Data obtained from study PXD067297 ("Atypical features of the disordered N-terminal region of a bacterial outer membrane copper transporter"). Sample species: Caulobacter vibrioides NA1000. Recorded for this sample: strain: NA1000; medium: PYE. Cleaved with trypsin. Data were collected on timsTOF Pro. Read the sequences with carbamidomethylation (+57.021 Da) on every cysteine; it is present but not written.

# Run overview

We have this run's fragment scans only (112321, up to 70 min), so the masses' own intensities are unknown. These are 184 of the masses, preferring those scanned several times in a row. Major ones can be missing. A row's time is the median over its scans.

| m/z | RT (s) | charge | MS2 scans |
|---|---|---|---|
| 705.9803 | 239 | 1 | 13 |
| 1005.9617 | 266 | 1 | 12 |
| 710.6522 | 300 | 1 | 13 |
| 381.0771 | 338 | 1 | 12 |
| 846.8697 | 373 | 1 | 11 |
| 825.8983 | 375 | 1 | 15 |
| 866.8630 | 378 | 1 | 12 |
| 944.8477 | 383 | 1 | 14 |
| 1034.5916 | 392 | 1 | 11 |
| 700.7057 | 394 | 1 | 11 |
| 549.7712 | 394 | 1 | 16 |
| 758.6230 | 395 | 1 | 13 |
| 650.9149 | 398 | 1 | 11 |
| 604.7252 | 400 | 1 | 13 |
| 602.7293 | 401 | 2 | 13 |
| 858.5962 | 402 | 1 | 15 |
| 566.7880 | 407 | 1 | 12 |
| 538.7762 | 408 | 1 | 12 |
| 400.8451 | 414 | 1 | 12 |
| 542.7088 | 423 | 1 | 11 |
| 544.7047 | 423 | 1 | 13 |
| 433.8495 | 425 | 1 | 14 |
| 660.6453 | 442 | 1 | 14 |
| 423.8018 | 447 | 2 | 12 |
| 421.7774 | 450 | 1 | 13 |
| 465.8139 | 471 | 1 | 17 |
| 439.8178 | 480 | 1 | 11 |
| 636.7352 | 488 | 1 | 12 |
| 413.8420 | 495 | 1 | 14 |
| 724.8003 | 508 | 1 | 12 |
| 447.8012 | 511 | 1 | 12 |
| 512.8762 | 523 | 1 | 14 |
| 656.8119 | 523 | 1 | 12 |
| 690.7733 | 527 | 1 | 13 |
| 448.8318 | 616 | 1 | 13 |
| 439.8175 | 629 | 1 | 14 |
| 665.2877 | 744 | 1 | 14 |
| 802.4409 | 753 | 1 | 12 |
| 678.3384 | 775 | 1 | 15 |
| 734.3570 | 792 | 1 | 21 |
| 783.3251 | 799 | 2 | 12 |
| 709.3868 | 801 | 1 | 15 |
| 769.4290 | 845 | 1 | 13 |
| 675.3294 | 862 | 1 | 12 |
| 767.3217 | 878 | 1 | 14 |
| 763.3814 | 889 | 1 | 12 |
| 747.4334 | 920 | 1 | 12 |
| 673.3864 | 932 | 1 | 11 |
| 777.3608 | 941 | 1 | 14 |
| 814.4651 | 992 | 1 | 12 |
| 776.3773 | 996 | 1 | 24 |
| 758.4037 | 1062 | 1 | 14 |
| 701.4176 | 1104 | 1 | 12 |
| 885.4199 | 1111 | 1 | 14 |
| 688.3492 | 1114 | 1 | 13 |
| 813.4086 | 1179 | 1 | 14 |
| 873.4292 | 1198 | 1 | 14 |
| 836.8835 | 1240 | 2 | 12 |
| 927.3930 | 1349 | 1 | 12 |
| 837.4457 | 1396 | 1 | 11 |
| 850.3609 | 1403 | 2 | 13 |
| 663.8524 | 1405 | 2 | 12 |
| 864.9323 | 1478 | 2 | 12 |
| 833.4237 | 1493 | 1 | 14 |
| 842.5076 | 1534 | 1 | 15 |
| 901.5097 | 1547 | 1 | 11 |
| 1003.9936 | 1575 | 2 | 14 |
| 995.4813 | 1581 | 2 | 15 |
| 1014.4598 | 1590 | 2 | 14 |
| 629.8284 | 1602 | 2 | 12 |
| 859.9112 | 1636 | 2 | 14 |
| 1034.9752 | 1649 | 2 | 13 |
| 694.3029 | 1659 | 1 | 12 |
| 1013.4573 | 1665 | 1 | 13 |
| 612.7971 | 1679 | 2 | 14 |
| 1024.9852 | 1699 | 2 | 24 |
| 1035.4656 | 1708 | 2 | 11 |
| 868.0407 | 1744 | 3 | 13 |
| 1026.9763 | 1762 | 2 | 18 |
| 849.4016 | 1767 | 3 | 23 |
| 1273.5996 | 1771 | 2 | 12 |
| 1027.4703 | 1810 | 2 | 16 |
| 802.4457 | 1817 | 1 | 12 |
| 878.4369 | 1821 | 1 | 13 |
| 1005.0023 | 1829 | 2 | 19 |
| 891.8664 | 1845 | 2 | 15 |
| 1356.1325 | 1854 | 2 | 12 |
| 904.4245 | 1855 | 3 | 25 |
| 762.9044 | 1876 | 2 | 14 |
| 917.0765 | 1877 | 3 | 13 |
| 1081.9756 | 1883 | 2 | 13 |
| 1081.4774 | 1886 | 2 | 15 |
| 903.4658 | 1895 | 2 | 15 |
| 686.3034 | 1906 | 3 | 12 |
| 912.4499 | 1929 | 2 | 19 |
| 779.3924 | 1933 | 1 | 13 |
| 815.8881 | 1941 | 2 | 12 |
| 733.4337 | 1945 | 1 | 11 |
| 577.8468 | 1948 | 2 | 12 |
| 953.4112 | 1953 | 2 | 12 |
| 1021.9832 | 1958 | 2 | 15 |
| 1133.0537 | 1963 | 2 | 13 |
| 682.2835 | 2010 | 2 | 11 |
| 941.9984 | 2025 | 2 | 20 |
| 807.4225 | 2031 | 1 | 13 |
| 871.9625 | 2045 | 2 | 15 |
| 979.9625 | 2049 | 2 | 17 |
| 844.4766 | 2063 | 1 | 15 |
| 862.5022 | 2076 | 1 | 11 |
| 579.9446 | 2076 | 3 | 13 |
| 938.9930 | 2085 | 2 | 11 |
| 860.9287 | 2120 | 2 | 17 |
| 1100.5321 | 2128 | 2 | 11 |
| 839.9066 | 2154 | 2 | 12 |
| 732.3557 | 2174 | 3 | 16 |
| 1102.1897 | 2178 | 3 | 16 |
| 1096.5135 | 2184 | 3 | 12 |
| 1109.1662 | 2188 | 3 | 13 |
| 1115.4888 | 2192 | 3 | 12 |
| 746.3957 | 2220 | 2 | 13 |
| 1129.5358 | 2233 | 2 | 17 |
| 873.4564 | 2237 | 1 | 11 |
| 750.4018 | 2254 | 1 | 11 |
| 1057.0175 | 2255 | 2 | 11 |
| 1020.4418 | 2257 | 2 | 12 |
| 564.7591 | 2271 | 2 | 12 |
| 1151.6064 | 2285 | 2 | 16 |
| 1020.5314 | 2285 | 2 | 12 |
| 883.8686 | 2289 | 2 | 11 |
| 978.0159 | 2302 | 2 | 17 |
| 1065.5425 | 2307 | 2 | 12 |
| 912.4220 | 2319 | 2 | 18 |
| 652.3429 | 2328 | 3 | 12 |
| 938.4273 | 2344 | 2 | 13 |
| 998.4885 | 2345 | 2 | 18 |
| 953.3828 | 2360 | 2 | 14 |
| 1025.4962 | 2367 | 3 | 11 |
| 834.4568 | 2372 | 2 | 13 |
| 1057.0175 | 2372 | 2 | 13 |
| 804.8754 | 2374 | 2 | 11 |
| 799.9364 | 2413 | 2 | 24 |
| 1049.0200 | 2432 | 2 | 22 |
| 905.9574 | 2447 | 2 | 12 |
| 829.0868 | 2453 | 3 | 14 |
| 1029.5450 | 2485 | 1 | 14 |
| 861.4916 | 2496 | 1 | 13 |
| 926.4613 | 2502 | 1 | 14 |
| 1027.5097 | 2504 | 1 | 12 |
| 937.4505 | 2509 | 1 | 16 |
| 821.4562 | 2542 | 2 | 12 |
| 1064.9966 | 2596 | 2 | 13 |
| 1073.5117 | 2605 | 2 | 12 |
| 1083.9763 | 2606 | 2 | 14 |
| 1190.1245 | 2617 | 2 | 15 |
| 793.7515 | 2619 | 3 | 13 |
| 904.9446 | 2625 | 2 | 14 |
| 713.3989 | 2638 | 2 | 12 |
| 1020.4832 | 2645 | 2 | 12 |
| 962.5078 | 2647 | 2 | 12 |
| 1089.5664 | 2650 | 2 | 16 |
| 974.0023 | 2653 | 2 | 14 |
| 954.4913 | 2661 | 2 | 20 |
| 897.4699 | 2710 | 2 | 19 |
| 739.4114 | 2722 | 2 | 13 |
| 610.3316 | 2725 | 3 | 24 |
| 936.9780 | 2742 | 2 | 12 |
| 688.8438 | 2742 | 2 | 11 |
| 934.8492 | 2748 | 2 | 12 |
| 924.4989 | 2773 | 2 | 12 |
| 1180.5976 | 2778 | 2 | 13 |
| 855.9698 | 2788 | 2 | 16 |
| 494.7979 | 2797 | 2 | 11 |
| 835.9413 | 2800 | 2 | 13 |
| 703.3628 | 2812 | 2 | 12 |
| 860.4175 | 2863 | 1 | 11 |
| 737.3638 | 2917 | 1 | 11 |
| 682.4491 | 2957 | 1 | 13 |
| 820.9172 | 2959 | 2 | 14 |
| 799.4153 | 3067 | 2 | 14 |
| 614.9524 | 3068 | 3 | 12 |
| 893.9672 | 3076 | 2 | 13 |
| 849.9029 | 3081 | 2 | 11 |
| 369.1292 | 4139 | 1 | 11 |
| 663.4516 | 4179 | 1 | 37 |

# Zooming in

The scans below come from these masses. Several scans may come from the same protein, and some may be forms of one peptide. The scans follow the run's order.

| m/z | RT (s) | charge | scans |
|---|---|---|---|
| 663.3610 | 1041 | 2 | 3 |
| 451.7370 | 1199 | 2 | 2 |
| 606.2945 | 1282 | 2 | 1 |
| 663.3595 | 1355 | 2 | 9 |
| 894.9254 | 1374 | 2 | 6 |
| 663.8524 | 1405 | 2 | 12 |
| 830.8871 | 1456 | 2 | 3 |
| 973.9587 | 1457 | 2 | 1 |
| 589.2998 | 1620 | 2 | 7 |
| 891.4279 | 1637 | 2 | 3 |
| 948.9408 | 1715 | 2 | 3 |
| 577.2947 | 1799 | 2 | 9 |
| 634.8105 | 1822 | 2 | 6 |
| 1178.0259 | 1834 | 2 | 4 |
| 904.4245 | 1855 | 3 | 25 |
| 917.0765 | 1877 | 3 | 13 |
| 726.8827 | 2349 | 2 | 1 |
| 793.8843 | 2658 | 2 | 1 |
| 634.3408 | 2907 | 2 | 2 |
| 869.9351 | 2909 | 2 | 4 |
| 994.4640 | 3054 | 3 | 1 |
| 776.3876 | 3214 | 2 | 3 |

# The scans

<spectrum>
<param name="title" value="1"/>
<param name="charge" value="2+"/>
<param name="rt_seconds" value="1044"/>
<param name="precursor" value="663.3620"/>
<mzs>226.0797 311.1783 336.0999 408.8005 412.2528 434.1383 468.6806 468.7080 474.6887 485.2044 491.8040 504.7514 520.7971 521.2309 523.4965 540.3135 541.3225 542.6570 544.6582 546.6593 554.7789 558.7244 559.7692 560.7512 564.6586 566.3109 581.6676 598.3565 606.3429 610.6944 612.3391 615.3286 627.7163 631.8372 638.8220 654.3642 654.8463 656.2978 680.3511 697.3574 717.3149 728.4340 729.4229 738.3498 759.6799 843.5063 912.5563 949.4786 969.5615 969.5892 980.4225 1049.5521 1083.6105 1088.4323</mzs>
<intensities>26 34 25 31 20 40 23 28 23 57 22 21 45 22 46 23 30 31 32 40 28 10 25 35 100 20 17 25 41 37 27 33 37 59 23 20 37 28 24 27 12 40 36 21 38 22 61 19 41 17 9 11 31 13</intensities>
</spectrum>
Assigned peaks: 728.4340 = y7, 912.5563 = y9 +AI, 969.5615 = y10 +G, 1083.6105 = y11 +N, 606.3429 = y12++ +Q, 485.2044 = b5, 697.3574 = b7 +IV, 412.2528 = y4-H2O, 540.3135 = y5-H2O, 612.3391 = y6-NH3, 226.0797 = b2-NH3, 654.3642 = prec-H2O++, 654.8463 = prec-NH3++
Proposed sequence: NQNGAIVAQSVPK
Probability correct: 99%
Competing matches: nothing close
Source protein: TonB-dependent receptor (CCNA_00210, A0A0H3C4Q2)

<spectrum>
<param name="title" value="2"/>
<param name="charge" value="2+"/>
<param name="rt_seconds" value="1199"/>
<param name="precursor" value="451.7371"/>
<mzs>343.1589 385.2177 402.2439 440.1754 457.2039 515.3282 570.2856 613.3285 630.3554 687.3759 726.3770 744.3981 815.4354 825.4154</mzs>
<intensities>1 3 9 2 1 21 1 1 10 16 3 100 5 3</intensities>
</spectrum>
Assigned peaks: 402.2439 = y3 +NIR, 515.3282 = y4 +I, 630.3554 = y5 +D, 687.3759 = y6 +G, 744.3981 = y7 +G, 815.4354 = y8 +A, 385.2177 = y3-NH3, 613.3285 = y5-NH3, 343.1589 = int. DIN
Proposed sequence: SAGGDINIR
Probability correct: 99%
Competing matches: nothing close
Source protein: TonB-dependent receptor (CCNA_00210, A0A0H3C4Q2)

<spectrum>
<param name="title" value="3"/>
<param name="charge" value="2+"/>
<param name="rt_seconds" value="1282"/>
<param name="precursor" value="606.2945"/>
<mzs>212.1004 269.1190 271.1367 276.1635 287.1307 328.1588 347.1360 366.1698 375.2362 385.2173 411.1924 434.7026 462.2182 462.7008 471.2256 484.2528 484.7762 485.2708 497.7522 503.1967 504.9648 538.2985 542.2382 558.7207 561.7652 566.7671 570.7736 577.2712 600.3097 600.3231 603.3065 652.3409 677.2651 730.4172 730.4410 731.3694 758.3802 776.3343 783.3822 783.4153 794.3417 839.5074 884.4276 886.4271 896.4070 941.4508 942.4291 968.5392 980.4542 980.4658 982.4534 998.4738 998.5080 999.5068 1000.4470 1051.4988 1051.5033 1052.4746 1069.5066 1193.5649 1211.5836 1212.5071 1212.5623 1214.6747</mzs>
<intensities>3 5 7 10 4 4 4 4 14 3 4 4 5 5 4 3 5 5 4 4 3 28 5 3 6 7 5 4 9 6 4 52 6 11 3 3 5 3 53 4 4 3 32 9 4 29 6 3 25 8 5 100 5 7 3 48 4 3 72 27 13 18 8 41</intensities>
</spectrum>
Assigned peaks: 276.1635 = y2 +TR, 375.2362 = y3 +V, 538.2985 = y4 +Y, 652.3409 = y5 +N, 783.3822 = y6 +M, 884.4276 = y7 +T, 941.4508 = y8 +G, 471.2256 = y8++, 998.4738 = y9 +G, 1069.5066 = y10 +A, 570.7736 = y11++ +A, 271.1367 = b4, 328.1588 = b5 +G, 462.2182 = y8-H2O++, 980.4658 = y9-H2O, 1051.4988 = y10-H2O, 1052.4746 = y10-NH3, 561.7652 = y11-H2O++, 411.1924 = b6-H2O, 542.2382 = b7-H2O, 1211.5836 = prec, 347.1360 = int. TMN
Proposed sequence: AAAGGTMNYVTR
Probability correct: 99%
Competing matches: nothing close
Source protein: TonB-dependent receptor (CCNA_00210, A0A0H3C4Q2)

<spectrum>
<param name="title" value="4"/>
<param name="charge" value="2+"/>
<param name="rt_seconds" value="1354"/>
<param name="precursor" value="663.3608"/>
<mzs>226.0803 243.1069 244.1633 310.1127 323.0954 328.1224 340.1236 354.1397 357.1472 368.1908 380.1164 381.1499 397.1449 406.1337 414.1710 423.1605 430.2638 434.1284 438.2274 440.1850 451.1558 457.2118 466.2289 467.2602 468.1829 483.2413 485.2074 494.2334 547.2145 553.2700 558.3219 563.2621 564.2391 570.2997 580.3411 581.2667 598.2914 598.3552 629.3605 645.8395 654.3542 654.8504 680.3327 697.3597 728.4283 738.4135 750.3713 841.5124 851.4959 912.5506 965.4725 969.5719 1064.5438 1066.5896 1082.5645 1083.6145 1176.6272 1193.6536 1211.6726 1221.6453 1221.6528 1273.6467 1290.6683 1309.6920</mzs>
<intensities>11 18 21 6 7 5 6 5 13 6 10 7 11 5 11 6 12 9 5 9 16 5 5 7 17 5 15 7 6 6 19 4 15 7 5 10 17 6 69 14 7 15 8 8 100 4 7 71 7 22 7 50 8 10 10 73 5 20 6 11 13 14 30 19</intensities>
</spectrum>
Same precursor as scan 1, but 5 min later. Shared peaks include scan 1's b5, b7, y7, y9, y10 and y11.
Assigned peaks: 244.1633 = y2 +PK, 430.2638 = y4 +SV, 558.3219 = y5 +Q, 629.3605 = y6 +A, 728.4283 = y7 +V, 841.5124 = y8 +I, 912.5506 = y9 +A, 969.5719 = y10 +G, 1083.6145 = y11 +N, 1211.6726 = y12 +Q, 243.1069 = b2 +NQ, 357.1472 = b3 +N, 414.1710 = b4 +G, 485.2074 = b5 +A, 598.2914 = b6 +I, 697.3597 = b7 +V, 1082.5645 = b11, 1066.5896 = y11-NH3, 1193.6536 = y12-H2O, 226.0803 = b2-NH3, 340.1236 = b3-NH3, 397.1449 = b4-NH3, 468.1829 = b5-NH3, 581.2667 = b6-NH3, 680.3327 = b7-NH3, 965.4725 = b10-H2O, 1064.5438 = b11-H2O, 457.2118 = a5, 570.2997 = a6, 654.3542 = prec-H2O++, 654.8504 = prec-NH3++
Proposed sequence: NQNGAIVAQSVPK
Probability correct: 99%
Competing matches: nothing close
Source protein: TonB-dependent receptor (CCNA_00210, A0A0H3C4Q2)

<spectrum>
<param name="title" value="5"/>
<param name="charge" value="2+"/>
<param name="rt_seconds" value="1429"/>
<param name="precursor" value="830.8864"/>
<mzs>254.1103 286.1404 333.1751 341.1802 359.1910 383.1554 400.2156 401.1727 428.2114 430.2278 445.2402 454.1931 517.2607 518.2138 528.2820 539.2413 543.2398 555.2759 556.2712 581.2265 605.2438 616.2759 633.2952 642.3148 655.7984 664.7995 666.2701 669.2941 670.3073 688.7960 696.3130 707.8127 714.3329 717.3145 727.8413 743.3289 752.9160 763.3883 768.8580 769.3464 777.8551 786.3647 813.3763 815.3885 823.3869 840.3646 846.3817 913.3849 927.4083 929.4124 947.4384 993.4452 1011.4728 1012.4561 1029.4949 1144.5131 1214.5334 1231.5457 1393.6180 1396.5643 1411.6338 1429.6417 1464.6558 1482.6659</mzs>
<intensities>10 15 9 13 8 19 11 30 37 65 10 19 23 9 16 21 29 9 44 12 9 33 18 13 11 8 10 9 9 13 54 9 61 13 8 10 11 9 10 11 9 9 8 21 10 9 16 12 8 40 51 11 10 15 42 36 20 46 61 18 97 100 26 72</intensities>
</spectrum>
Assigned peaks: 333.1751 = y4, 430.2278 = y5 +P, 517.2607 = y6 +S, 846.3817 = y9 +DVD, 947.4384 = y10 +T, 428.2114 = b4, 556.2712 = b5 +Q, 714.3329 = b7 +GT, 815.3885 = b8 +T, 1029.4949 = b10 +DV, 1144.5131 = b11 +D, 1231.5457 = b12 +S, 1429.6417 = b14 +PT, 929.4124 = y10-H2O, 539.2413 = b5-NH3, 913.3849 = b9-NH3, 1011.4728 = b10-H2O, 1012.4561 = b10-NH3, 1214.5334 = b12-NH3, 1411.6338 = b14-H2O, 1482.6659 = b15-H2O, 400.2156 = a4, 286.1404 = int. SPT, 341.1802 = int. PTAA
Proposed sequence: VDVNQGTTDVDSPTAAA
Probability correct: 99%
Competing matches: nothing close
Source protein: TonB-dependent receptor (CCNA_00210, A0A0H3C4Q2)

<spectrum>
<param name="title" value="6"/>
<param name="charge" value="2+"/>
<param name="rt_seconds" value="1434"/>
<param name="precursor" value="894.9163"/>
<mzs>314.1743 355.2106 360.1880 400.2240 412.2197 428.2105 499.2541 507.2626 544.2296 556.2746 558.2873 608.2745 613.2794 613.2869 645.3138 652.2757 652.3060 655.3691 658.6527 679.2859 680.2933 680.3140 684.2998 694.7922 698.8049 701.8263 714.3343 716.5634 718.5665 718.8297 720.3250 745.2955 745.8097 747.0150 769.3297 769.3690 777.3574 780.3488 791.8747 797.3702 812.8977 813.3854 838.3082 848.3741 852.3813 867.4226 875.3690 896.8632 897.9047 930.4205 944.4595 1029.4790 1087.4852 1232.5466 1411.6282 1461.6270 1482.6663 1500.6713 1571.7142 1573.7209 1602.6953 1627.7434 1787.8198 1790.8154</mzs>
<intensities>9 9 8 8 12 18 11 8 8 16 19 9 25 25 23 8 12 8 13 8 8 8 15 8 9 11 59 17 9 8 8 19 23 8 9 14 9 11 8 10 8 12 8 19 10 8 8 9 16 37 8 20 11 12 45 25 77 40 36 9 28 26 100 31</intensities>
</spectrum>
Against scan 5, this peptide measures about 128.06 Da heavier. Shared peaks include scan 5's b4, b5, b7 and b10. Moved by the same mass: that scan's y5 to 558.2873 (y7 here), y6 to 645.3138 (y8 here).
Assigned peaks: 360.1880 = y5, 558.2873 = y7 +PT, 645.3138 = y8 +S, 314.1743 = b3 +VDV, 428.2105 = b4 +N, 556.2746 = b5 +Q, 613.2869 = b6 +G, 714.3343 = b7 +T, 930.4205 = b9 +TD, 1029.4790 = b10 +V, 1500.6713 = b15, 1571.7142 = b16 +A, 797.3702 = b8-H2O, 1411.6282 = b14-H2O, 1482.6663 = b15-H2O, 412.2197 = int. PTAAA
Proposed sequence: VDVNQGTTDVDSPTAAAAG
Probability correct: 99%
Competing matches: nothing close
Source protein: TonB-dependent receptor (CCNA_00210, A0A0H3C4Q2)

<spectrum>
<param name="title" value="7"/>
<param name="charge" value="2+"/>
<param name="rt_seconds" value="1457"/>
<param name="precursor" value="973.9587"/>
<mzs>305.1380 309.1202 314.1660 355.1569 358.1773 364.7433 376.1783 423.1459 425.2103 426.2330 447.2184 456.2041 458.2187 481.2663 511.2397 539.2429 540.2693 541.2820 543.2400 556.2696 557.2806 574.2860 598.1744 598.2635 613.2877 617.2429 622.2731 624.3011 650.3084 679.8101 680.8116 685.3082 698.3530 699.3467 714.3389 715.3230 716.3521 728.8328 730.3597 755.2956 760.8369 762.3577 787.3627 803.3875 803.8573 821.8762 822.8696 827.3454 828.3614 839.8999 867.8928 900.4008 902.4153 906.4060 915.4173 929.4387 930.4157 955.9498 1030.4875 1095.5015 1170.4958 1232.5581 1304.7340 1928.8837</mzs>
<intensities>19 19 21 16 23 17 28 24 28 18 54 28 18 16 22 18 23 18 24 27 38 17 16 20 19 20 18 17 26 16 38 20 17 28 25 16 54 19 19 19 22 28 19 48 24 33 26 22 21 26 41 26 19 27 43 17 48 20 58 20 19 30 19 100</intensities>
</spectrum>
Relative to scan 6, this peptide measures about 158.08 Da heavier. The peaks in common include scan 6's b3, b5, b6, b7 and b9. Shifted by that mass: that scan's y8 to 803.3875 (y10 here).
Assigned peaks: 305.1380 = y4, 376.1783 = y5 +A, 447.2184 = y6 +A, 716.3521 = y9 +PTA, 803.3875 = y10 +S, 314.1660 = b3 +VDV, 556.2696 = b5 +NQ, 613.2877 = b6 +G, 714.3389 = b7 +T, 930.4157 = b9 +TD, 358.1773 = y5-H2O, 698.3530 = y9-H2O, 900.4008 = y11-H2O, 539.2429 = b5-NH3, 902.4153 = a9
Proposed sequence: VDVNQGTTDVDSPTAAAAGGT
Probability correct: 90%
Competing matches: nothing close
Source protein: TonB-dependent receptor (CCNA_00210, A0A0H3C4Q2)

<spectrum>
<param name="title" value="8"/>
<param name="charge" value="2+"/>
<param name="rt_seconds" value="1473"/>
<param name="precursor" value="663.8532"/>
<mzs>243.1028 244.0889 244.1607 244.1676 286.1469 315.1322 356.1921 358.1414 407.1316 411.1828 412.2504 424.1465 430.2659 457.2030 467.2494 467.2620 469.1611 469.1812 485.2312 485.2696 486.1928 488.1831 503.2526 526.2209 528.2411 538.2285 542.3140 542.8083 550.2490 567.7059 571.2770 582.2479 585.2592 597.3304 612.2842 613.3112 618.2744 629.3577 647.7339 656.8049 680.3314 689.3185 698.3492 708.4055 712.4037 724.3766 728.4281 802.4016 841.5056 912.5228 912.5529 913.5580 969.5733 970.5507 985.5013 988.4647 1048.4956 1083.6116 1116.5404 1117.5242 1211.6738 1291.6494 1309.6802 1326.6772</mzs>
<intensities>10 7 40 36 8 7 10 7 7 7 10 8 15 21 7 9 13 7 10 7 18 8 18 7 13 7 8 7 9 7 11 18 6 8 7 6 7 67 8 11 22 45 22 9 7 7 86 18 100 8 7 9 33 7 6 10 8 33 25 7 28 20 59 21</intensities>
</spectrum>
Relative to scan 1, the neutral mass is about 0.98 Da heavier. Recurring here: that scan's y7, y9, y10 and y11. Shifted by that mass: that scan's b5 to 486.1928, b7 to 698.3492.
Assigned peaks: 244.1676 = y2 +PK, 430.2659 = y4 +SV, 629.3577 = y6 +AQ, 728.4281 = y7 +V, 841.5056 = y8 +I, 912.5529 = y9 +A, 969.5733 = y10 +G, 1083.6116 = y11 +N, 542.3140 = y11++, 244.0889 = b2 +NQ[+0.9840], 358.1414 = b3 +N, 486.1928 = b5 +GA, 698.3492 = b7 +IV, 412.2504 = y4-H2O, 469.1611 = b5-NH3, 582.2479 = b6-NH3, 680.3314 = b7-H2O, 356.1921 = int. NGAI
Proposed sequence: NQ[+0.9840]NGAIVAQSVPK
Probability correct: 60%
Competing matches: N[+0.9840]QNGAIVAQSVPK (prob. 35%)
Source protein: TonB-dependent receptor (CCNA_00210, A0A0H3C4Q2)

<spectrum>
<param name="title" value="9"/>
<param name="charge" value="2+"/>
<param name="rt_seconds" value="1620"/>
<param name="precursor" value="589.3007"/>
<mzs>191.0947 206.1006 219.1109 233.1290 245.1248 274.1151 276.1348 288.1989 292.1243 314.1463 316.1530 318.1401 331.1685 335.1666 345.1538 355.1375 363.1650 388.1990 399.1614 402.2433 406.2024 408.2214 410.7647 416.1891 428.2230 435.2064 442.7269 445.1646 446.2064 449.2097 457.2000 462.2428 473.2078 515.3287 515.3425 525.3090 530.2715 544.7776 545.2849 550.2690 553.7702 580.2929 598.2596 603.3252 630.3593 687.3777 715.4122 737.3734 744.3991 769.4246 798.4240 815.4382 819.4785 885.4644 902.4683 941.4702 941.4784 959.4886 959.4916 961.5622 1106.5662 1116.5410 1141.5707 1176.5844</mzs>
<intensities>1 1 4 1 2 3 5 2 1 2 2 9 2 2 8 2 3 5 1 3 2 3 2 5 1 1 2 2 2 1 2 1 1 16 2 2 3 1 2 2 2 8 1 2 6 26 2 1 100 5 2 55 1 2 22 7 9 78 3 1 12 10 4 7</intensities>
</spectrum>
Compared with scan 2, this peptide measures about 275.13 Da heavier. Recurring here: that scan's y3, y4, y5, y6, y7 and y8.
Assigned peaks: 288.1989 = y2 +IR, 402.2433 = y3 +N, 515.3287 = y4 +I, 630.3593 = y5 +D, 687.3777 = y6 +G, 744.3991 = y7 +G, 815.4382 = y8 +A, 408.2214 = y8++, 902.4683 = y9 +S, 959.4916 = y10 +G, 1106.5662 = y11 +F, 219.1109 = b2 +AF, 276.1348 = b3 +G, 363.1650 = b4 +S, 442.7269 = y9-H2O++, 941.4784 = y10-H2O, 544.7776 = y11-H2O++, 345.1538 = b4-H2O, 416.1891 = b5-H2O, 473.2078 = b6-H2O, 580.2929 = prec-H2O++
Proposed sequence: AFGSAGGDINIR
Probability correct: 99%
Competing matches: nothing close
Source protein: TonB-dependent receptor (CCNA_00210, A0A0H3C4Q2)

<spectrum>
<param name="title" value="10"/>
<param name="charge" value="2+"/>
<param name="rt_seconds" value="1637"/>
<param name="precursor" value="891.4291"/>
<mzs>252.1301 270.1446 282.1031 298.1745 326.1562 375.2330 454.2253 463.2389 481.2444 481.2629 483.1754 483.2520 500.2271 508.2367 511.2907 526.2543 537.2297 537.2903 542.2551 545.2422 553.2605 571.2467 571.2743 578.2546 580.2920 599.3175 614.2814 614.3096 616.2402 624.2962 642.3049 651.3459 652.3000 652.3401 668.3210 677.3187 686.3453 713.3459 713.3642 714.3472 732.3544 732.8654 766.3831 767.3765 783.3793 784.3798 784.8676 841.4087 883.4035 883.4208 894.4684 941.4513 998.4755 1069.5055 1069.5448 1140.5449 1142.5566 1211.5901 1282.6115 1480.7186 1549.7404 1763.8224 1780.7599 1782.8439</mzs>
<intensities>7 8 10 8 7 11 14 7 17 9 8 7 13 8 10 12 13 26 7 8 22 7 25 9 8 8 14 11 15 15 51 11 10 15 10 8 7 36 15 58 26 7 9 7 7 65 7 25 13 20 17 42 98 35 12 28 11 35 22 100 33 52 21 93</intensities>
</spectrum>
Against scan 3, the neutral mass is about 570.27 Da heavier. Shared peaks include that scan's y3, y5, y6, y8, y9 and y10. Moved by the same mass: scan 3's b4 to 841.4087 (b10 here).
Assigned peaks: 375.2330 = y3 +VTR, 652.3401 = y5 +NY, 783.3793 = y6 +M, 941.4513 = y8 +GT, 998.4755 = y9 +G, 1069.5055 = y10 +A, 1140.5449 = y11 +A, 1211.5901 = y12 +A, 1282.6115 = y13 +A, 1480.7186 = y15 +PT, 500.2271 = b5, 571.2743 = b6 +A, 642.3049 = b7 +A, 713.3459 = b8 +A, 784.3798 = b9 +A, 841.4087 = b10 +G, 526.2543 = y10-H2O++, 732.3544 = y15-NH3++, 1549.7404 = y16-H2O, 553.2605 = b6-H2O, 624.2962 = b7-H2O, 766.3831 = b9-H2O, 614.3096 = a7, 270.1446 = int. PTA, 483.2520 = int. PTAAAA
Proposed sequence: VDSPTAAAAGGTMNYVTR
Probability correct: 99%
Competing matches: nothing close
Source protein: TonB-dependent receptor (CCNA_00210, A0A0H3C4Q2)

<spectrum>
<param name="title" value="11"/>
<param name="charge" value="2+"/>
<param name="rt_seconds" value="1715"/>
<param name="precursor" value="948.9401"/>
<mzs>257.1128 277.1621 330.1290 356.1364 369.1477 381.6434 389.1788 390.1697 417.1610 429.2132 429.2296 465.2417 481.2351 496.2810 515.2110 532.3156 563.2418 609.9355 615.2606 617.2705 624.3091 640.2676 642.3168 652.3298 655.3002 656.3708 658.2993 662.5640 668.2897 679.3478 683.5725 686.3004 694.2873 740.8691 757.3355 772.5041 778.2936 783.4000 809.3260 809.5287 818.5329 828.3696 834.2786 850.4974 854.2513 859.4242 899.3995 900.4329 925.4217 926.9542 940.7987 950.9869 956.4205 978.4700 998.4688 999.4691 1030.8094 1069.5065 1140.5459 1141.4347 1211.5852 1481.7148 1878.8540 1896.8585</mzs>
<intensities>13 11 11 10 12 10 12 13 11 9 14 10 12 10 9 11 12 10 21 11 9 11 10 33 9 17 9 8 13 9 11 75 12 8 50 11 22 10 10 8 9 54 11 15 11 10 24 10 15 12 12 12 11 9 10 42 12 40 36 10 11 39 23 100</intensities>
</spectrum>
Relative to scan 10, this peptide measures about 115.02 Da heavier. Recurring here: that scan's y9, y10, y11 and y12. Shifted by that mass: scan 10's b5 to 615.2606 (b6 here), b6 to 686.3004 (b7 here), b7 to 757.3355 (b8 here), b8 to 828.3696 (b9 here), b9 to 899.3995 (b10 here).
Assigned peaks: 998.4688 = y9, 1069.5065 = y10 +A, 1140.5459 = y11 +A, 1211.5852 = y12 +A, 740.8691 = y15++ +PTA, 330.1290 = b3 +DVD, 417.1610 = b4 +S, 615.2606 = b6 +PT, 686.3004 = b7 +A, 757.3355 = b8 +A, 828.3696 = b9 +A, 899.3995 = b10 +A, 956.4205 = b11 +G, 668.2897 = b7-H2O, 658.2993 = a7
Proposed sequence: DVDSPTAAAAGGTMNYVTR
Probability correct: 99%
Competing matches: nothing close
Source protein: TonB-dependent receptor (CCNA_00210, A0A0H3C4Q2)

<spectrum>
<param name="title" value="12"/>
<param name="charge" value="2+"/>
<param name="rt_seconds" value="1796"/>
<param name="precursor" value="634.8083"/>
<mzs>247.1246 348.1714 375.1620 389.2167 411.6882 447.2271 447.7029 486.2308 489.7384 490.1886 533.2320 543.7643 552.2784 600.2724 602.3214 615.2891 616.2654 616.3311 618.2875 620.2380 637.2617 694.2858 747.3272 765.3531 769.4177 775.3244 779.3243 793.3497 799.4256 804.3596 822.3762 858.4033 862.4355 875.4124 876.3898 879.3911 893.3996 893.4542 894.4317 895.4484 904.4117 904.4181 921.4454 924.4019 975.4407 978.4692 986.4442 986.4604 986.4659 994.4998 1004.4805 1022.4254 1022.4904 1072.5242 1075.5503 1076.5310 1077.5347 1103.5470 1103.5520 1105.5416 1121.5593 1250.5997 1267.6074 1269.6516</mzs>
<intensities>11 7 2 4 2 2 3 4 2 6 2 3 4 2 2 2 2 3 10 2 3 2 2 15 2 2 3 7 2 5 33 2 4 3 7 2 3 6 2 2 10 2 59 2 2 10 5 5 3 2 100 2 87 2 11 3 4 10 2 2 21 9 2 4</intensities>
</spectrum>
Assigned peaks: 247.1246 = y2 +VE, 348.1714 = y3 +T, 389.2167 = b3 +KPY, 618.2875 = b5 +ND, 765.3531 = b6 +F, 822.3762 = b7 +G, 411.6882 = b7++, 921.4454 = b8 +V, 1022.4904 = b9 +T, 1121.5593 = b10 +V, 486.2308 = b4-NH3, 600.2724 = b5-H2O, 804.3596 = b7-H2O, 904.4181 = b8-NH3, 1004.4805 = b9-H2O, 1103.5520 = b10-H2O, 552.2784 = b10-H2O++, 893.4542 = a8, 994.4998 = a9, 375.1620 = int. PYN, 490.1886 = int. PYND, 637.2617 = int. PYNDF
Proposed sequence: KPYNDFGVTVE
Probability correct: 99%
Competing matches: nothing close
Source protein: TonB-dependent receptor (CCNA_00210, A0A0H3C4Q2)

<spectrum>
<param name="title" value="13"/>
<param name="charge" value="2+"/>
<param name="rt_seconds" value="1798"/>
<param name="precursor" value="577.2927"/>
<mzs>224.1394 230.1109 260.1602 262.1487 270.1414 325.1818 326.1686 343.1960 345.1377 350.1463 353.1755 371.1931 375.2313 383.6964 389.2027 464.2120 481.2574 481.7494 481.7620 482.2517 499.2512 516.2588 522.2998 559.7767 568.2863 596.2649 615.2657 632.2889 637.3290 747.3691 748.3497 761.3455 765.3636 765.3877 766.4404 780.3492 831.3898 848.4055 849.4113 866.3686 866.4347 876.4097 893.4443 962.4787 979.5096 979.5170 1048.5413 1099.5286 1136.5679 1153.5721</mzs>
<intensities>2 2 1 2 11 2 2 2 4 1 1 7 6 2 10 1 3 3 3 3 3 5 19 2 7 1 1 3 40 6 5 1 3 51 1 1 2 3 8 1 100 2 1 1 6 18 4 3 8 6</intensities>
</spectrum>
Assigned peaks: 262.1487 = y2 +SR, 375.2313 = y3 +I, 522.2998 = y4 +F, 637.3290 = y5 +D, 765.3877 = y6 +Q, 866.4347 = y7 +T, 979.5170 = y8 +I, 389.2027 = b4, 632.2889 = b6 +QD, 747.3691 = y6-H2O, 849.4113 = y7-NH3, 481.2574 = y8-H2O++, 481.7494 = y8-NH3++, 1048.5413 = y9-H2O, 270.1414 = b3-H2O, 371.1931 = b4-H2O, 499.2512 = b5-H2O, 615.2657 = b6-NH3, 761.3455 = b7-H2O, 260.1602 = a3, 568.2863 = prec-H2O++, 230.1109 = int. TQ, 343.1960 = int. ITQ, 345.1377 = int. TQD, 481.7620 = y8-H2O++ isotope
Proposed sequence: SSITQDFISR
Probability correct: 99%
Competing matches: nothing close
Source protein: TonB-dependent receptor (CCNA_00210, A0A0H3C4Q2)

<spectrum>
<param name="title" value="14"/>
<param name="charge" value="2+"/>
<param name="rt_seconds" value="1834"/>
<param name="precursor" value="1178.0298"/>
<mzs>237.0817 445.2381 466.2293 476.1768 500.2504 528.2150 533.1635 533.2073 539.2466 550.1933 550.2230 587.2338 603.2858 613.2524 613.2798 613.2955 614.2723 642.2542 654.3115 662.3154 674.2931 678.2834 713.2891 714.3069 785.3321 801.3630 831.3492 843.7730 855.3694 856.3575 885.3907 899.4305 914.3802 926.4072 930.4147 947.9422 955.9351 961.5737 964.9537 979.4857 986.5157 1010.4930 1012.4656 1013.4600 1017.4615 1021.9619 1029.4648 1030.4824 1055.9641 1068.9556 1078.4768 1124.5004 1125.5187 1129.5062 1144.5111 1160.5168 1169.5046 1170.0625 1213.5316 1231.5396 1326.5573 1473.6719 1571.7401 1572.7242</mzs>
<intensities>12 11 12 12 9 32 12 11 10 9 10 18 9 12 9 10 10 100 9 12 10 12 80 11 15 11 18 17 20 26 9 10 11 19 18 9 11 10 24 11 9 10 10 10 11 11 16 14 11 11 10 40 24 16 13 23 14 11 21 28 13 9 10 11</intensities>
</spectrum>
Compared with scan 7, the neutral mass is about 408.14 Da heavier. Shared peaks include that scan's b6 and b9. Shifted by that mass: that scan's y4 to 713.2891 (y7 here), y6 to 855.3694 (y9 here), y9 to 1124.5004 (y12 here).
Assigned peaks: 528.2150 = y4, 642.2542 = y6 +GG, 713.2891 = y7 +A, 855.3694 = y9 +AA, 926.4072 = y10 +A, 1124.5004 = y12 +PT, 1326.5573 = y14 +DS, 613.2955 = b6, 930.4147 = b9 +TTD, 1029.4648 = b10 +V, 1144.5111 = b11 +D, 1231.5396 = b12 +S, 1571.7401 = b16, 539.2466 = b5-NH3, 1012.4656 = b10-NH3, 1213.5316 = b12-H2O, 1169.5046 = prec-NH3++, 1013.4600 = b10-NH3 isotope
Proposed sequence: VDVNQGTTDVDSPTAAAAGGTMNY
Probability correct: 90%
Competing matches: nothing close
Source protein: TonB-dependent receptor (CCNA_00210, A0A0H3C4Q2)

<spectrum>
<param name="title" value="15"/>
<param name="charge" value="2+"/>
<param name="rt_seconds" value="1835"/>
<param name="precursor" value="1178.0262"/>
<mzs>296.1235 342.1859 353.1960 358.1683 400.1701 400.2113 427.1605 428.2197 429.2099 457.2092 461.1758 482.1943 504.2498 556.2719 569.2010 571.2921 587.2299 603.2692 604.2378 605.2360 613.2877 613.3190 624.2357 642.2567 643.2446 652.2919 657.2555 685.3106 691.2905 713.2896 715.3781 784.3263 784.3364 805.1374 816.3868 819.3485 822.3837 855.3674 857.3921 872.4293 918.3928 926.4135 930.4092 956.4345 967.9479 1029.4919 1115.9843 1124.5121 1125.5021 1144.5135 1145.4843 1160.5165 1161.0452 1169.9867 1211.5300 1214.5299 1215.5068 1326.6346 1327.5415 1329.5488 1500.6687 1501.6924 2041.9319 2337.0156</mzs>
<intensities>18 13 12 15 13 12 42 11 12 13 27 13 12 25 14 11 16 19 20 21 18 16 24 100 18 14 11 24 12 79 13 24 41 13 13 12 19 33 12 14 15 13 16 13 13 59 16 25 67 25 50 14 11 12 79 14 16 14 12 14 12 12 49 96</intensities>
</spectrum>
Same precursor as scan 14 and at about the same time. Recurring here: scan 14's b6, b9, b11, y6, y7, y9, y10 and y12.
Assigned peaks: 296.1235 = y2 +NY, 427.1605 = y3 +M, 642.2567 = y6 +GGT, 713.2896 = y7 +A, 784.3263 = y8 +A, 855.3674 = y9 +A, 926.4135 = y10 +A, 1124.5121 = y12 +PT, 1211.5300 = y13 +S, 428.2197 = b4, 556.2719 = b5 +Q, 613.2877 = b6 +G, 930.4092 = b9 +TTD, 1029.4919 = b10 +V, 1144.5135 = b11 +D, 1500.6687 = b15, 624.2357 = y6-H2O, 1214.5299 = b12-NH3, 2041.9319 = b22-H2O
Proposed sequence: VDVNQGTTDVDSPTAAAAGGTMNY
Probability correct: 99%
Competing matches: nothing close
Source protein: TonB-dependent receptor (CCNA_00210, A0A0H3C4Q2)

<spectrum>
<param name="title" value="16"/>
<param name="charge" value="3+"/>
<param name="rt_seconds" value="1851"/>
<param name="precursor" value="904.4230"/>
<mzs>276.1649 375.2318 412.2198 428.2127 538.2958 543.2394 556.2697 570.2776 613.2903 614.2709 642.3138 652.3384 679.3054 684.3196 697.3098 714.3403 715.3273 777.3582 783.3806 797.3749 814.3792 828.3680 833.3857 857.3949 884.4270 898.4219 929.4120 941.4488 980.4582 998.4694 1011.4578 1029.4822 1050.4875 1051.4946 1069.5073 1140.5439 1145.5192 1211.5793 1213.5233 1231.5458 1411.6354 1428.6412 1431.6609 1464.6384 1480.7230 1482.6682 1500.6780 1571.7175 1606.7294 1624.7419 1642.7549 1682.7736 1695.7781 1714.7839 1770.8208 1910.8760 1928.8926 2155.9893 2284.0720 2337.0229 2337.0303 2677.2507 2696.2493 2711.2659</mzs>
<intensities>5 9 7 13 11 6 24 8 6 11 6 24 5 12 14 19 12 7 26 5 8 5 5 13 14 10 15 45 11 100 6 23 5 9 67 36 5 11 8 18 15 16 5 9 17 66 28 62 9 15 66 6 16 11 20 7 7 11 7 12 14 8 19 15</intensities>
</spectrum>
Against scan 14, the neutral mass is about 356.20 Da heavier. The peaks in common include that scan's b6, b10, b12 and b16. Moved by the same mass: that scan's y4 to 884.4270 (y7 here), y6 to 998.4694 (y9 here), y7 to 1069.5073 (y10 here), y9 to 1211.5793 (y12 here), y12 to 1480.7230 (y15 here).
Assigned peaks: 276.1649 = y2 +TR, 375.2318 = y3 +V, 538.2958 = y4 +Y, 652.3384 = y5 +N, 783.3806 = y6 +M, 884.4270 = y7 +T, 941.4488 = y8 +G, 998.4694 = y9 +G, 1069.5073 = y10 +A, 1140.5439 = y11 +A, 1211.5793 = y12 +A, 1480.7230 = y15 +PTA, 1682.7736 = y17 +DS, 2155.9893 = y22, 428.2127 = b4, 556.2697 = b5 +Q, 613.2903 = b6 +G, 714.3403 = b7 +T, 1029.4822 = b10 +TDV, 1231.5458 = b12 +DS, 1500.6780 = b15 +PTA, 1571.7175 = b16 +A, 1642.7549 = b17 +A, 1770.8208 = b19 +AG, 1928.8926 = b21 +GT, 2337.0303 = b24 +MNY, 980.4582 = y9-H2O, 1051.4946 = y10-H2O, 833.3857 = y17-NH3++, 697.3098 = b7-NH3, 797.3749 = b8-H2O, 1213.5233 = b12-H2O, 1411.6354 = b14-H2O, 1482.6682 = b15-H2O, 1624.7419 = b17-H2O, 1695.7781 = b18-H2O, 1910.8760 = b21-H2O, 898.4219 = prec-H2O+++, 2711.2659 = prec, 412.2198 = int. PTAAA
Proposed sequence: VDVNQGTTDVDSPTAAAAGGTMNYVTR
Probability correct: 99%
Competing matches: nothing close
Source protein: TonB-dependent receptor (CCNA_00210, A0A0H3C4Q2)

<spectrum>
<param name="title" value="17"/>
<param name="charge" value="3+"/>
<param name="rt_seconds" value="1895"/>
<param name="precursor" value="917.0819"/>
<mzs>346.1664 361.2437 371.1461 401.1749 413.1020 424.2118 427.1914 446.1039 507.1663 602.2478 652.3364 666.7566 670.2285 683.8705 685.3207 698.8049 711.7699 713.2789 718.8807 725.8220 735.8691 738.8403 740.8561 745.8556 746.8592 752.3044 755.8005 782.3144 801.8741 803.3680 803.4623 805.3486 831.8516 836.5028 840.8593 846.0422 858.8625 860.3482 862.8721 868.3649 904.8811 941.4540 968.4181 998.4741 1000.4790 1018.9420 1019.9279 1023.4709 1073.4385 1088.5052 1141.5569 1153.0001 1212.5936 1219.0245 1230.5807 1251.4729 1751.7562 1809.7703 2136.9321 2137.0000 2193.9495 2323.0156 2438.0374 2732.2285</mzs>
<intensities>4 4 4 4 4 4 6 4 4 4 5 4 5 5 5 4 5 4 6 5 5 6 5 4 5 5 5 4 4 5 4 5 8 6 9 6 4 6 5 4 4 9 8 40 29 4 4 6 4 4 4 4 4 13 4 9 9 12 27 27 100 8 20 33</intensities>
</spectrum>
Assigned peaks: 652.3364 = y5, 941.4540 = y8 +GTM, 998.4741 = y9 +G, 2136.9321 = y21, 2193.9495 = y22 +G, 1751.7562 = b18, 1153.0001 = y23-NH3++
Proposed sequence: VDVNQGTTDVDSPTAAAAGGTMNYVTR with a potassium ion in place of a proton (+37.956 Da); the site is not settled
Probability correct: 40%
Competing matches: nothing close
Source protein: TonB-dependent receptor (CCNA_00210, A0A0H3C4Q2), if the peptide is right

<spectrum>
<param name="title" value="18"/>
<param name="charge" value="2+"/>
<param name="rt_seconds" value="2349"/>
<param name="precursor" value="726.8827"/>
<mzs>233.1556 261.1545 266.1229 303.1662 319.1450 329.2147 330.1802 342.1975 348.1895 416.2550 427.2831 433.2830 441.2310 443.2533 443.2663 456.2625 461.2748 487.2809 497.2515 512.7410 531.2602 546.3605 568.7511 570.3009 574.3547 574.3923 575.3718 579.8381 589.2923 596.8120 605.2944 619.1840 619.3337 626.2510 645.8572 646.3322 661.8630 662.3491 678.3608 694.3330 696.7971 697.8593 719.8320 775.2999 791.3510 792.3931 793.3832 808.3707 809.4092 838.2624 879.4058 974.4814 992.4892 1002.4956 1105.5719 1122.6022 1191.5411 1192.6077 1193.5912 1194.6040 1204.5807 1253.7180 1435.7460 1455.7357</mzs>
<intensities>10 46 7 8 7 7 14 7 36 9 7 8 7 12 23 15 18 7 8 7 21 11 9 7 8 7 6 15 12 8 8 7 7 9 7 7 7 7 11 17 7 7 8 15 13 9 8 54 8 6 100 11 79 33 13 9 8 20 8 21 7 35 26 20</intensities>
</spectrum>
Assigned peaks: 531.2602 = y4, 694.3330 = y5 +Y, 808.3707 = y6 +N, 879.4058 = y7 +A, 992.4892 = y8 +I, 1105.5719 = y9 +L, 1192.6077 = y10 +S, 596.8120 = y10++, 348.1895 = b3 +FIS, 461.2748 = b4 +L, 574.3547 = b5 +I, 791.3510 = y6-NH3, 330.1802 = b3-H2O, 443.2663 = b4-H2O, 433.2830 = a4, 546.3605 = a5
Proposed sequence: FISLIANYNQNR
Probability correct: 99%
Competing matches: nothing close
Source protein: TonB-dependent receptor (CCNA_00210, A0A0H3C4Q2)

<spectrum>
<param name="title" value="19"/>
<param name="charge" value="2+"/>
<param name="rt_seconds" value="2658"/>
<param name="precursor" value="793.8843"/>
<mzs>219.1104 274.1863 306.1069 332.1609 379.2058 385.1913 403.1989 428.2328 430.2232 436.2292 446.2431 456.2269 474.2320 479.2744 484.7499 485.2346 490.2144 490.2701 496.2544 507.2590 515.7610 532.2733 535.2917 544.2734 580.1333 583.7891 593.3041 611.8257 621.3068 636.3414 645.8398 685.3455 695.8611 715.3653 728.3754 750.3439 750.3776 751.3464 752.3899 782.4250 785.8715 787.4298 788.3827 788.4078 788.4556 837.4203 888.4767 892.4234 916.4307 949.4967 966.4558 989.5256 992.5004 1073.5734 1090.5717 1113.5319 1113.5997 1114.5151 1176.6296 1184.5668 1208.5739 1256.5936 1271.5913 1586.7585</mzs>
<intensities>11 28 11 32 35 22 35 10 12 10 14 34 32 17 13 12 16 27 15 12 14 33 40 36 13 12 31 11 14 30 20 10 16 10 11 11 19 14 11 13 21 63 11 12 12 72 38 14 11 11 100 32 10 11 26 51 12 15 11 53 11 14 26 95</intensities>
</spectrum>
Assigned peaks: 379.2058 = y3 +GFR, 535.2917 = y5 +GV, 636.3414 = y6 +T, 750.3776 = y7 +N, 837.4203 = y8 +S, 966.4558 = y9 +Q[+0.9840], 1113.5319 = y10 +F, 1184.5668 = y11 +A, 728.3754 = y14++ +SLA, 332.1609 = b3 +MSL, 403.1989 = b4 +A, 474.2320 = b5 +A, 621.3068 = b6 +F, 750.3439 = b7 +Q[+0.9840], 1208.5739 = b12, 583.7891 = y11-H2O++, 385.1913 = b4-H2O, 456.2269 = b5-H2O, 446.2431 = a5, 593.3041 = a6, 1586.7585 = prec, 219.1104 = int. AF
Proposed sequence: MSLAAFQ[+0.9840]SNTGVGFR
Probability correct: 99%
Competing matches: nothing close
Source protein: TonB-dependent receptor (CCNA_00210, A0A0H3C4Q2)

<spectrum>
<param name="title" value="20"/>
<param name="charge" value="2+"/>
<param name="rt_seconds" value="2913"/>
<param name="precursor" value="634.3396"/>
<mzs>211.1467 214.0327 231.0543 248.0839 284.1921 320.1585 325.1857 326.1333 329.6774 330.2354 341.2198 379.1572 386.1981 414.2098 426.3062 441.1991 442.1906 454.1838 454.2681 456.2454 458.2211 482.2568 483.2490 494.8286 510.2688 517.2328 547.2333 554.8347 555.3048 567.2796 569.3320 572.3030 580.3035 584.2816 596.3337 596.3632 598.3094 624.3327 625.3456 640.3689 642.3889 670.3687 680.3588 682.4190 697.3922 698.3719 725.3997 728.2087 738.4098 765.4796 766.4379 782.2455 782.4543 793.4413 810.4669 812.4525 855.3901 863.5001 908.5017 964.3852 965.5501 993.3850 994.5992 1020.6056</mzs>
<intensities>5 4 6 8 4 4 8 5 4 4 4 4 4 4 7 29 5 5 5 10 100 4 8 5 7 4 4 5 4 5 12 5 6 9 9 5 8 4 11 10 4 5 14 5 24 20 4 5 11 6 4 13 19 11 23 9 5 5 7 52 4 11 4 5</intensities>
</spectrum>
Assigned peaks: 248.0839 = y2 +ND, 458.2211 = y4 +PL, 284.1921 = b3 +VAL, 640.3689 = b6 +LQD, 697.3922 = b7 +G, 810.4669 = b8 +I, 1020.6056 = b10 +PL, 441.1991 = y4-NH3, 680.3588 = b7-NH3, 793.4413 = b8-NH3, 625.3456 = prec-H2O++, 325.1857 = int. PLN
Proposed sequence: VALLQDGIPLND
Probability correct: 35%
Competing matches: nothing close
Source protein: TonB-dependent receptor (CCNA_00210, A0A0H3C4Q2), if the peptide is right

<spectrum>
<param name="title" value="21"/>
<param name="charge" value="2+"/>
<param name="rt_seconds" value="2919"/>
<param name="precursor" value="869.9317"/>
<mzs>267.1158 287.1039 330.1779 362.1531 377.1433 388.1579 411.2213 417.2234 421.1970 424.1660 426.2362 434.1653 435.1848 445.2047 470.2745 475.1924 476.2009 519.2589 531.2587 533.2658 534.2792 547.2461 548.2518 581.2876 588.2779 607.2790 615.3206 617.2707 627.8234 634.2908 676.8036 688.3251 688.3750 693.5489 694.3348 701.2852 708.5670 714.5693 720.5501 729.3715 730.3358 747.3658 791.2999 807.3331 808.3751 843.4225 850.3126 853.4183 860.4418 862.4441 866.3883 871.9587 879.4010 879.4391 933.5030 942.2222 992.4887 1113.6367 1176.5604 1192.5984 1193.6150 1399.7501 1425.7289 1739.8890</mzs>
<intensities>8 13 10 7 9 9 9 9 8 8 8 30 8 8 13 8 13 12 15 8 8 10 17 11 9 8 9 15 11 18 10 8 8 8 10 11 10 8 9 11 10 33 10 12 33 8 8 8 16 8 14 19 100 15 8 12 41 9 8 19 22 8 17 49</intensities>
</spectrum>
Against scan 18, this peptide measures about 286.10 Da heavier. Shared peaks include that scan's y4, y5, y6, y7, y8 and y10. Moved by the same mass: scan 18's b3 to 634.2908 (b6 here), b4 to 747.3658 (b7 here), b5 to 860.4418 (b8 here).
Assigned peaks: 417.2234 = y3 +QNR, 531.2587 = y4 +N, 694.3348 = y5 +Y, 808.3751 = y6 +N, 879.4010 = y7 +A, 992.4887 = y8 +I, 1192.5984 = y10 +SL, 287.1039 = b3 +NGD, 434.1653 = b4 +F, 547.2461 = b5 +I, 634.2908 = b6 +S, 747.3658 = b7 +L, 860.4418 = b8 +I, 730.3358 = b7-NH3, 843.4225 = b8-NH3, 519.2589 = a5
Proposed sequence: NGDFISLIANYNQNR
Probability correct: 99%
Competing matches: nothing close
Source protein: TonB-dependent receptor (CCNA_00210, A0A0H3C4Q2)

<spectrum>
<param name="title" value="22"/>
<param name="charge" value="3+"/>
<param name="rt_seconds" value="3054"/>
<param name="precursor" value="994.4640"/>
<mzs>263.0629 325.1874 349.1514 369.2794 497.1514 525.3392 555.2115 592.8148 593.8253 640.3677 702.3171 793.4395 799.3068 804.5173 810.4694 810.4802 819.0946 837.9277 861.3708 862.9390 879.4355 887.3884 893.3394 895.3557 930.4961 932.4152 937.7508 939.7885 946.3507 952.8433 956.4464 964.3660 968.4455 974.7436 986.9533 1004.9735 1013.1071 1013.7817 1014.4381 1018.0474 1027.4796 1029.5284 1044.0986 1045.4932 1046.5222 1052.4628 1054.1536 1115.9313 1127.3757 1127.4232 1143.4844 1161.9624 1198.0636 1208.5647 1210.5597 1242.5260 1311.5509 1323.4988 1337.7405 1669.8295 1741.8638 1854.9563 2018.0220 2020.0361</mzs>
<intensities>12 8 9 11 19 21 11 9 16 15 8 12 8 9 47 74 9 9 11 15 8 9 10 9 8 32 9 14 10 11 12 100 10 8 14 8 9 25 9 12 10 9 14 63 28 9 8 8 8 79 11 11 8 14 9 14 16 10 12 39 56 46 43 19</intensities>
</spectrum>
Assigned peaks: 497.1514 = y4, 964.3660 = y8, 1127.4232 = y9 +Y, 1311.5509 = y11 +AI, 525.3392 = b5, 640.3677 = b6 +D, 810.4694 = b8 +GI, 1741.8638 = b17, 1854.9563 = b18 +I, 2018.0220 = b19 +Y, 946.3507 = y8-H2O, 793.4395 = b8-NH3, 325.1874 = int. PLN, 349.1514 = int. NYA
Proposed sequence: VALLQDGIPLNDSGNYAIYPNQQM[+15.9949]DSE
Probability correct: 90%
Competing matches: nothing close
Source protein: TonB-dependent receptor (CCNA_00210, A0A0H3C4Q2)

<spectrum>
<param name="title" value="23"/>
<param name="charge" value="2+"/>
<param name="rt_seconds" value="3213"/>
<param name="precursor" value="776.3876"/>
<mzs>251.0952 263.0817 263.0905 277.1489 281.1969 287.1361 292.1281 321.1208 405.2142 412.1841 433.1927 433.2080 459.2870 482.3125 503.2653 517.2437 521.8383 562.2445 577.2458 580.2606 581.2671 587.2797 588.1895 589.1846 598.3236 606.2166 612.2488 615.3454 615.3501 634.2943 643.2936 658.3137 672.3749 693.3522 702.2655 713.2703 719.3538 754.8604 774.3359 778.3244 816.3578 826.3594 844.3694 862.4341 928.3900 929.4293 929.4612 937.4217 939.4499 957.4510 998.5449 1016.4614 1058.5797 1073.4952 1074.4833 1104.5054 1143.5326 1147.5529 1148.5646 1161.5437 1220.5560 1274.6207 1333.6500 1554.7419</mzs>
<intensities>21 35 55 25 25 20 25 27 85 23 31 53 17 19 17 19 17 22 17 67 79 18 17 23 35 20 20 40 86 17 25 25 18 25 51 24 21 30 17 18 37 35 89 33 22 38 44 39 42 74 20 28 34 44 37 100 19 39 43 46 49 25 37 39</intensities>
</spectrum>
Assigned peaks: 937.4217 = y9, 1147.5529 = y11 +PI, 405.2142 = b3 +IYQ, 615.3501 = b5 +PI, 672.3749 = b6 +G, 1073.4952 = b10, 1220.5560 = b11 +F, 1333.6500 = b12 +I, 598.3236 = b5-NH3, 1148.5646 = y11 isotope
Proposed sequence: IYQPIGDNGDFISL
Probability correct: 85%
Competing matches: nothing close
Source protein: TonB-dependent receptor (CCNA_00210, A0A0H3C4Q2)

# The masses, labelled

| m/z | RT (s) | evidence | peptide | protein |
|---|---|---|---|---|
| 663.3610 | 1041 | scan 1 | NQNGAIVAQSVPK | TonB-dependent receptor (A0A0H3C4Q2) |
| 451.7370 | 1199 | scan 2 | SAGGDINIR | TonB-dependent receptor (A0A0H3C4Q2) |
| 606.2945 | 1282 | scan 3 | AAAGGTMNYVTR | TonB-dependent receptor (A0A0H3C4Q2) |
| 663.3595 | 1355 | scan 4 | NQNGAIVAQSVPK | TonB-dependent receptor (A0A0H3C4Q2) |
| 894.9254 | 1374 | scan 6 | VDVNQGTTDVDSPTAAAAG | TonB-dependent receptor (A0A0H3C4Q2) |
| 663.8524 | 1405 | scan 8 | NQ[+0.9840]NGAIVAQSVPK (site uncertain) | TonB-dependent receptor (A0A0H3C4Q2) |
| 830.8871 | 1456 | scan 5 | VDVNQGTTDVDSPTAAA | TonB-dependent receptor (A0A0H3C4Q2) |
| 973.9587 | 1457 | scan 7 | VDVNQGTTDVDSPTAAAAGGT | TonB-dependent receptor (A0A0H3C4Q2) |
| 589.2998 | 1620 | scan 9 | AFGSAGGDINIR | TonB-dependent receptor (A0A0H3C4Q2) |
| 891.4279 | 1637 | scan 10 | VDSPTAAAAGGTMNYVTR | TonB-dependent receptor (A0A0H3C4Q2) |
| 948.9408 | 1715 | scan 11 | DVDSPTAAAAGGTMNYVTR | TonB-dependent receptor (A0A0H3C4Q2) |
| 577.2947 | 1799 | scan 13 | SSITQDFISR | TonB-dependent receptor (A0A0H3C4Q2) |
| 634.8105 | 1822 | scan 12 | KPYNDFGVTVE | TonB-dependent receptor (A0A0H3C4Q2) |
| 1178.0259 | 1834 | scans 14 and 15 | VDVNQGTTDVDSPTAAAAGGTMNY | TonB-dependent receptor (A0A0H3C4Q2) |
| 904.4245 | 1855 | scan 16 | VDVNQGTTDVDSPTAAAAGGTMNYVTR | TonB-dependent receptor (A0A0H3C4Q2) |
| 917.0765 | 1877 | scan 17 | VDVNQGTTDVDSPTAAAAGGTMNYVTR + a potassium ion in place of a proton (+37.956 Da) (site open) (only a guess) | TonB-dependent receptor (A0A0H3C4Q2), if the peptide is right |
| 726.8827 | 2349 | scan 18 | FISLIANYNQNR | TonB-dependent receptor (A0A0H3C4Q2) |
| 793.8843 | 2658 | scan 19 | MSLAAFQ[+0.9840]SNTGVGFR | TonB-dependent receptor (A0A0H3C4Q2) |
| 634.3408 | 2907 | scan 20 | VALLQDGIPLND (only a guess) | TonB-dependent receptor (A0A0H3C4Q2), if the peptide is right |
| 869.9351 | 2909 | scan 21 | NGDFISLIANYNQNR | TonB-dependent receptor (A0A0H3C4Q2) |
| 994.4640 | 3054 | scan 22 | VALLQDGIPLNDSGNYAIYPNQQM[+15.9949]DSE | TonB-dependent receptor (A0A0H3C4Q2) |
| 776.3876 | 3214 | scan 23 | IYQPIGDNGDFISL | TonB-dependent receptor (A0A0H3C4Q2) |

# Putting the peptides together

- Scans 1, 2, 3, 4, 5, 6, 7, 8, 9, 10, 11, 12, 13, 14, 15, 16, 18, 19, 21, 22 and 23: 18 peptides of TonB-dependent receptor (CCNA_00210, A0A0H3C4Q2). These scans cover residues 45-57, 60-69, 93-104, 111-137, 142-179, 233-254 and 261-275 of its 803 residues. Scans 17 and 20 may belong here too.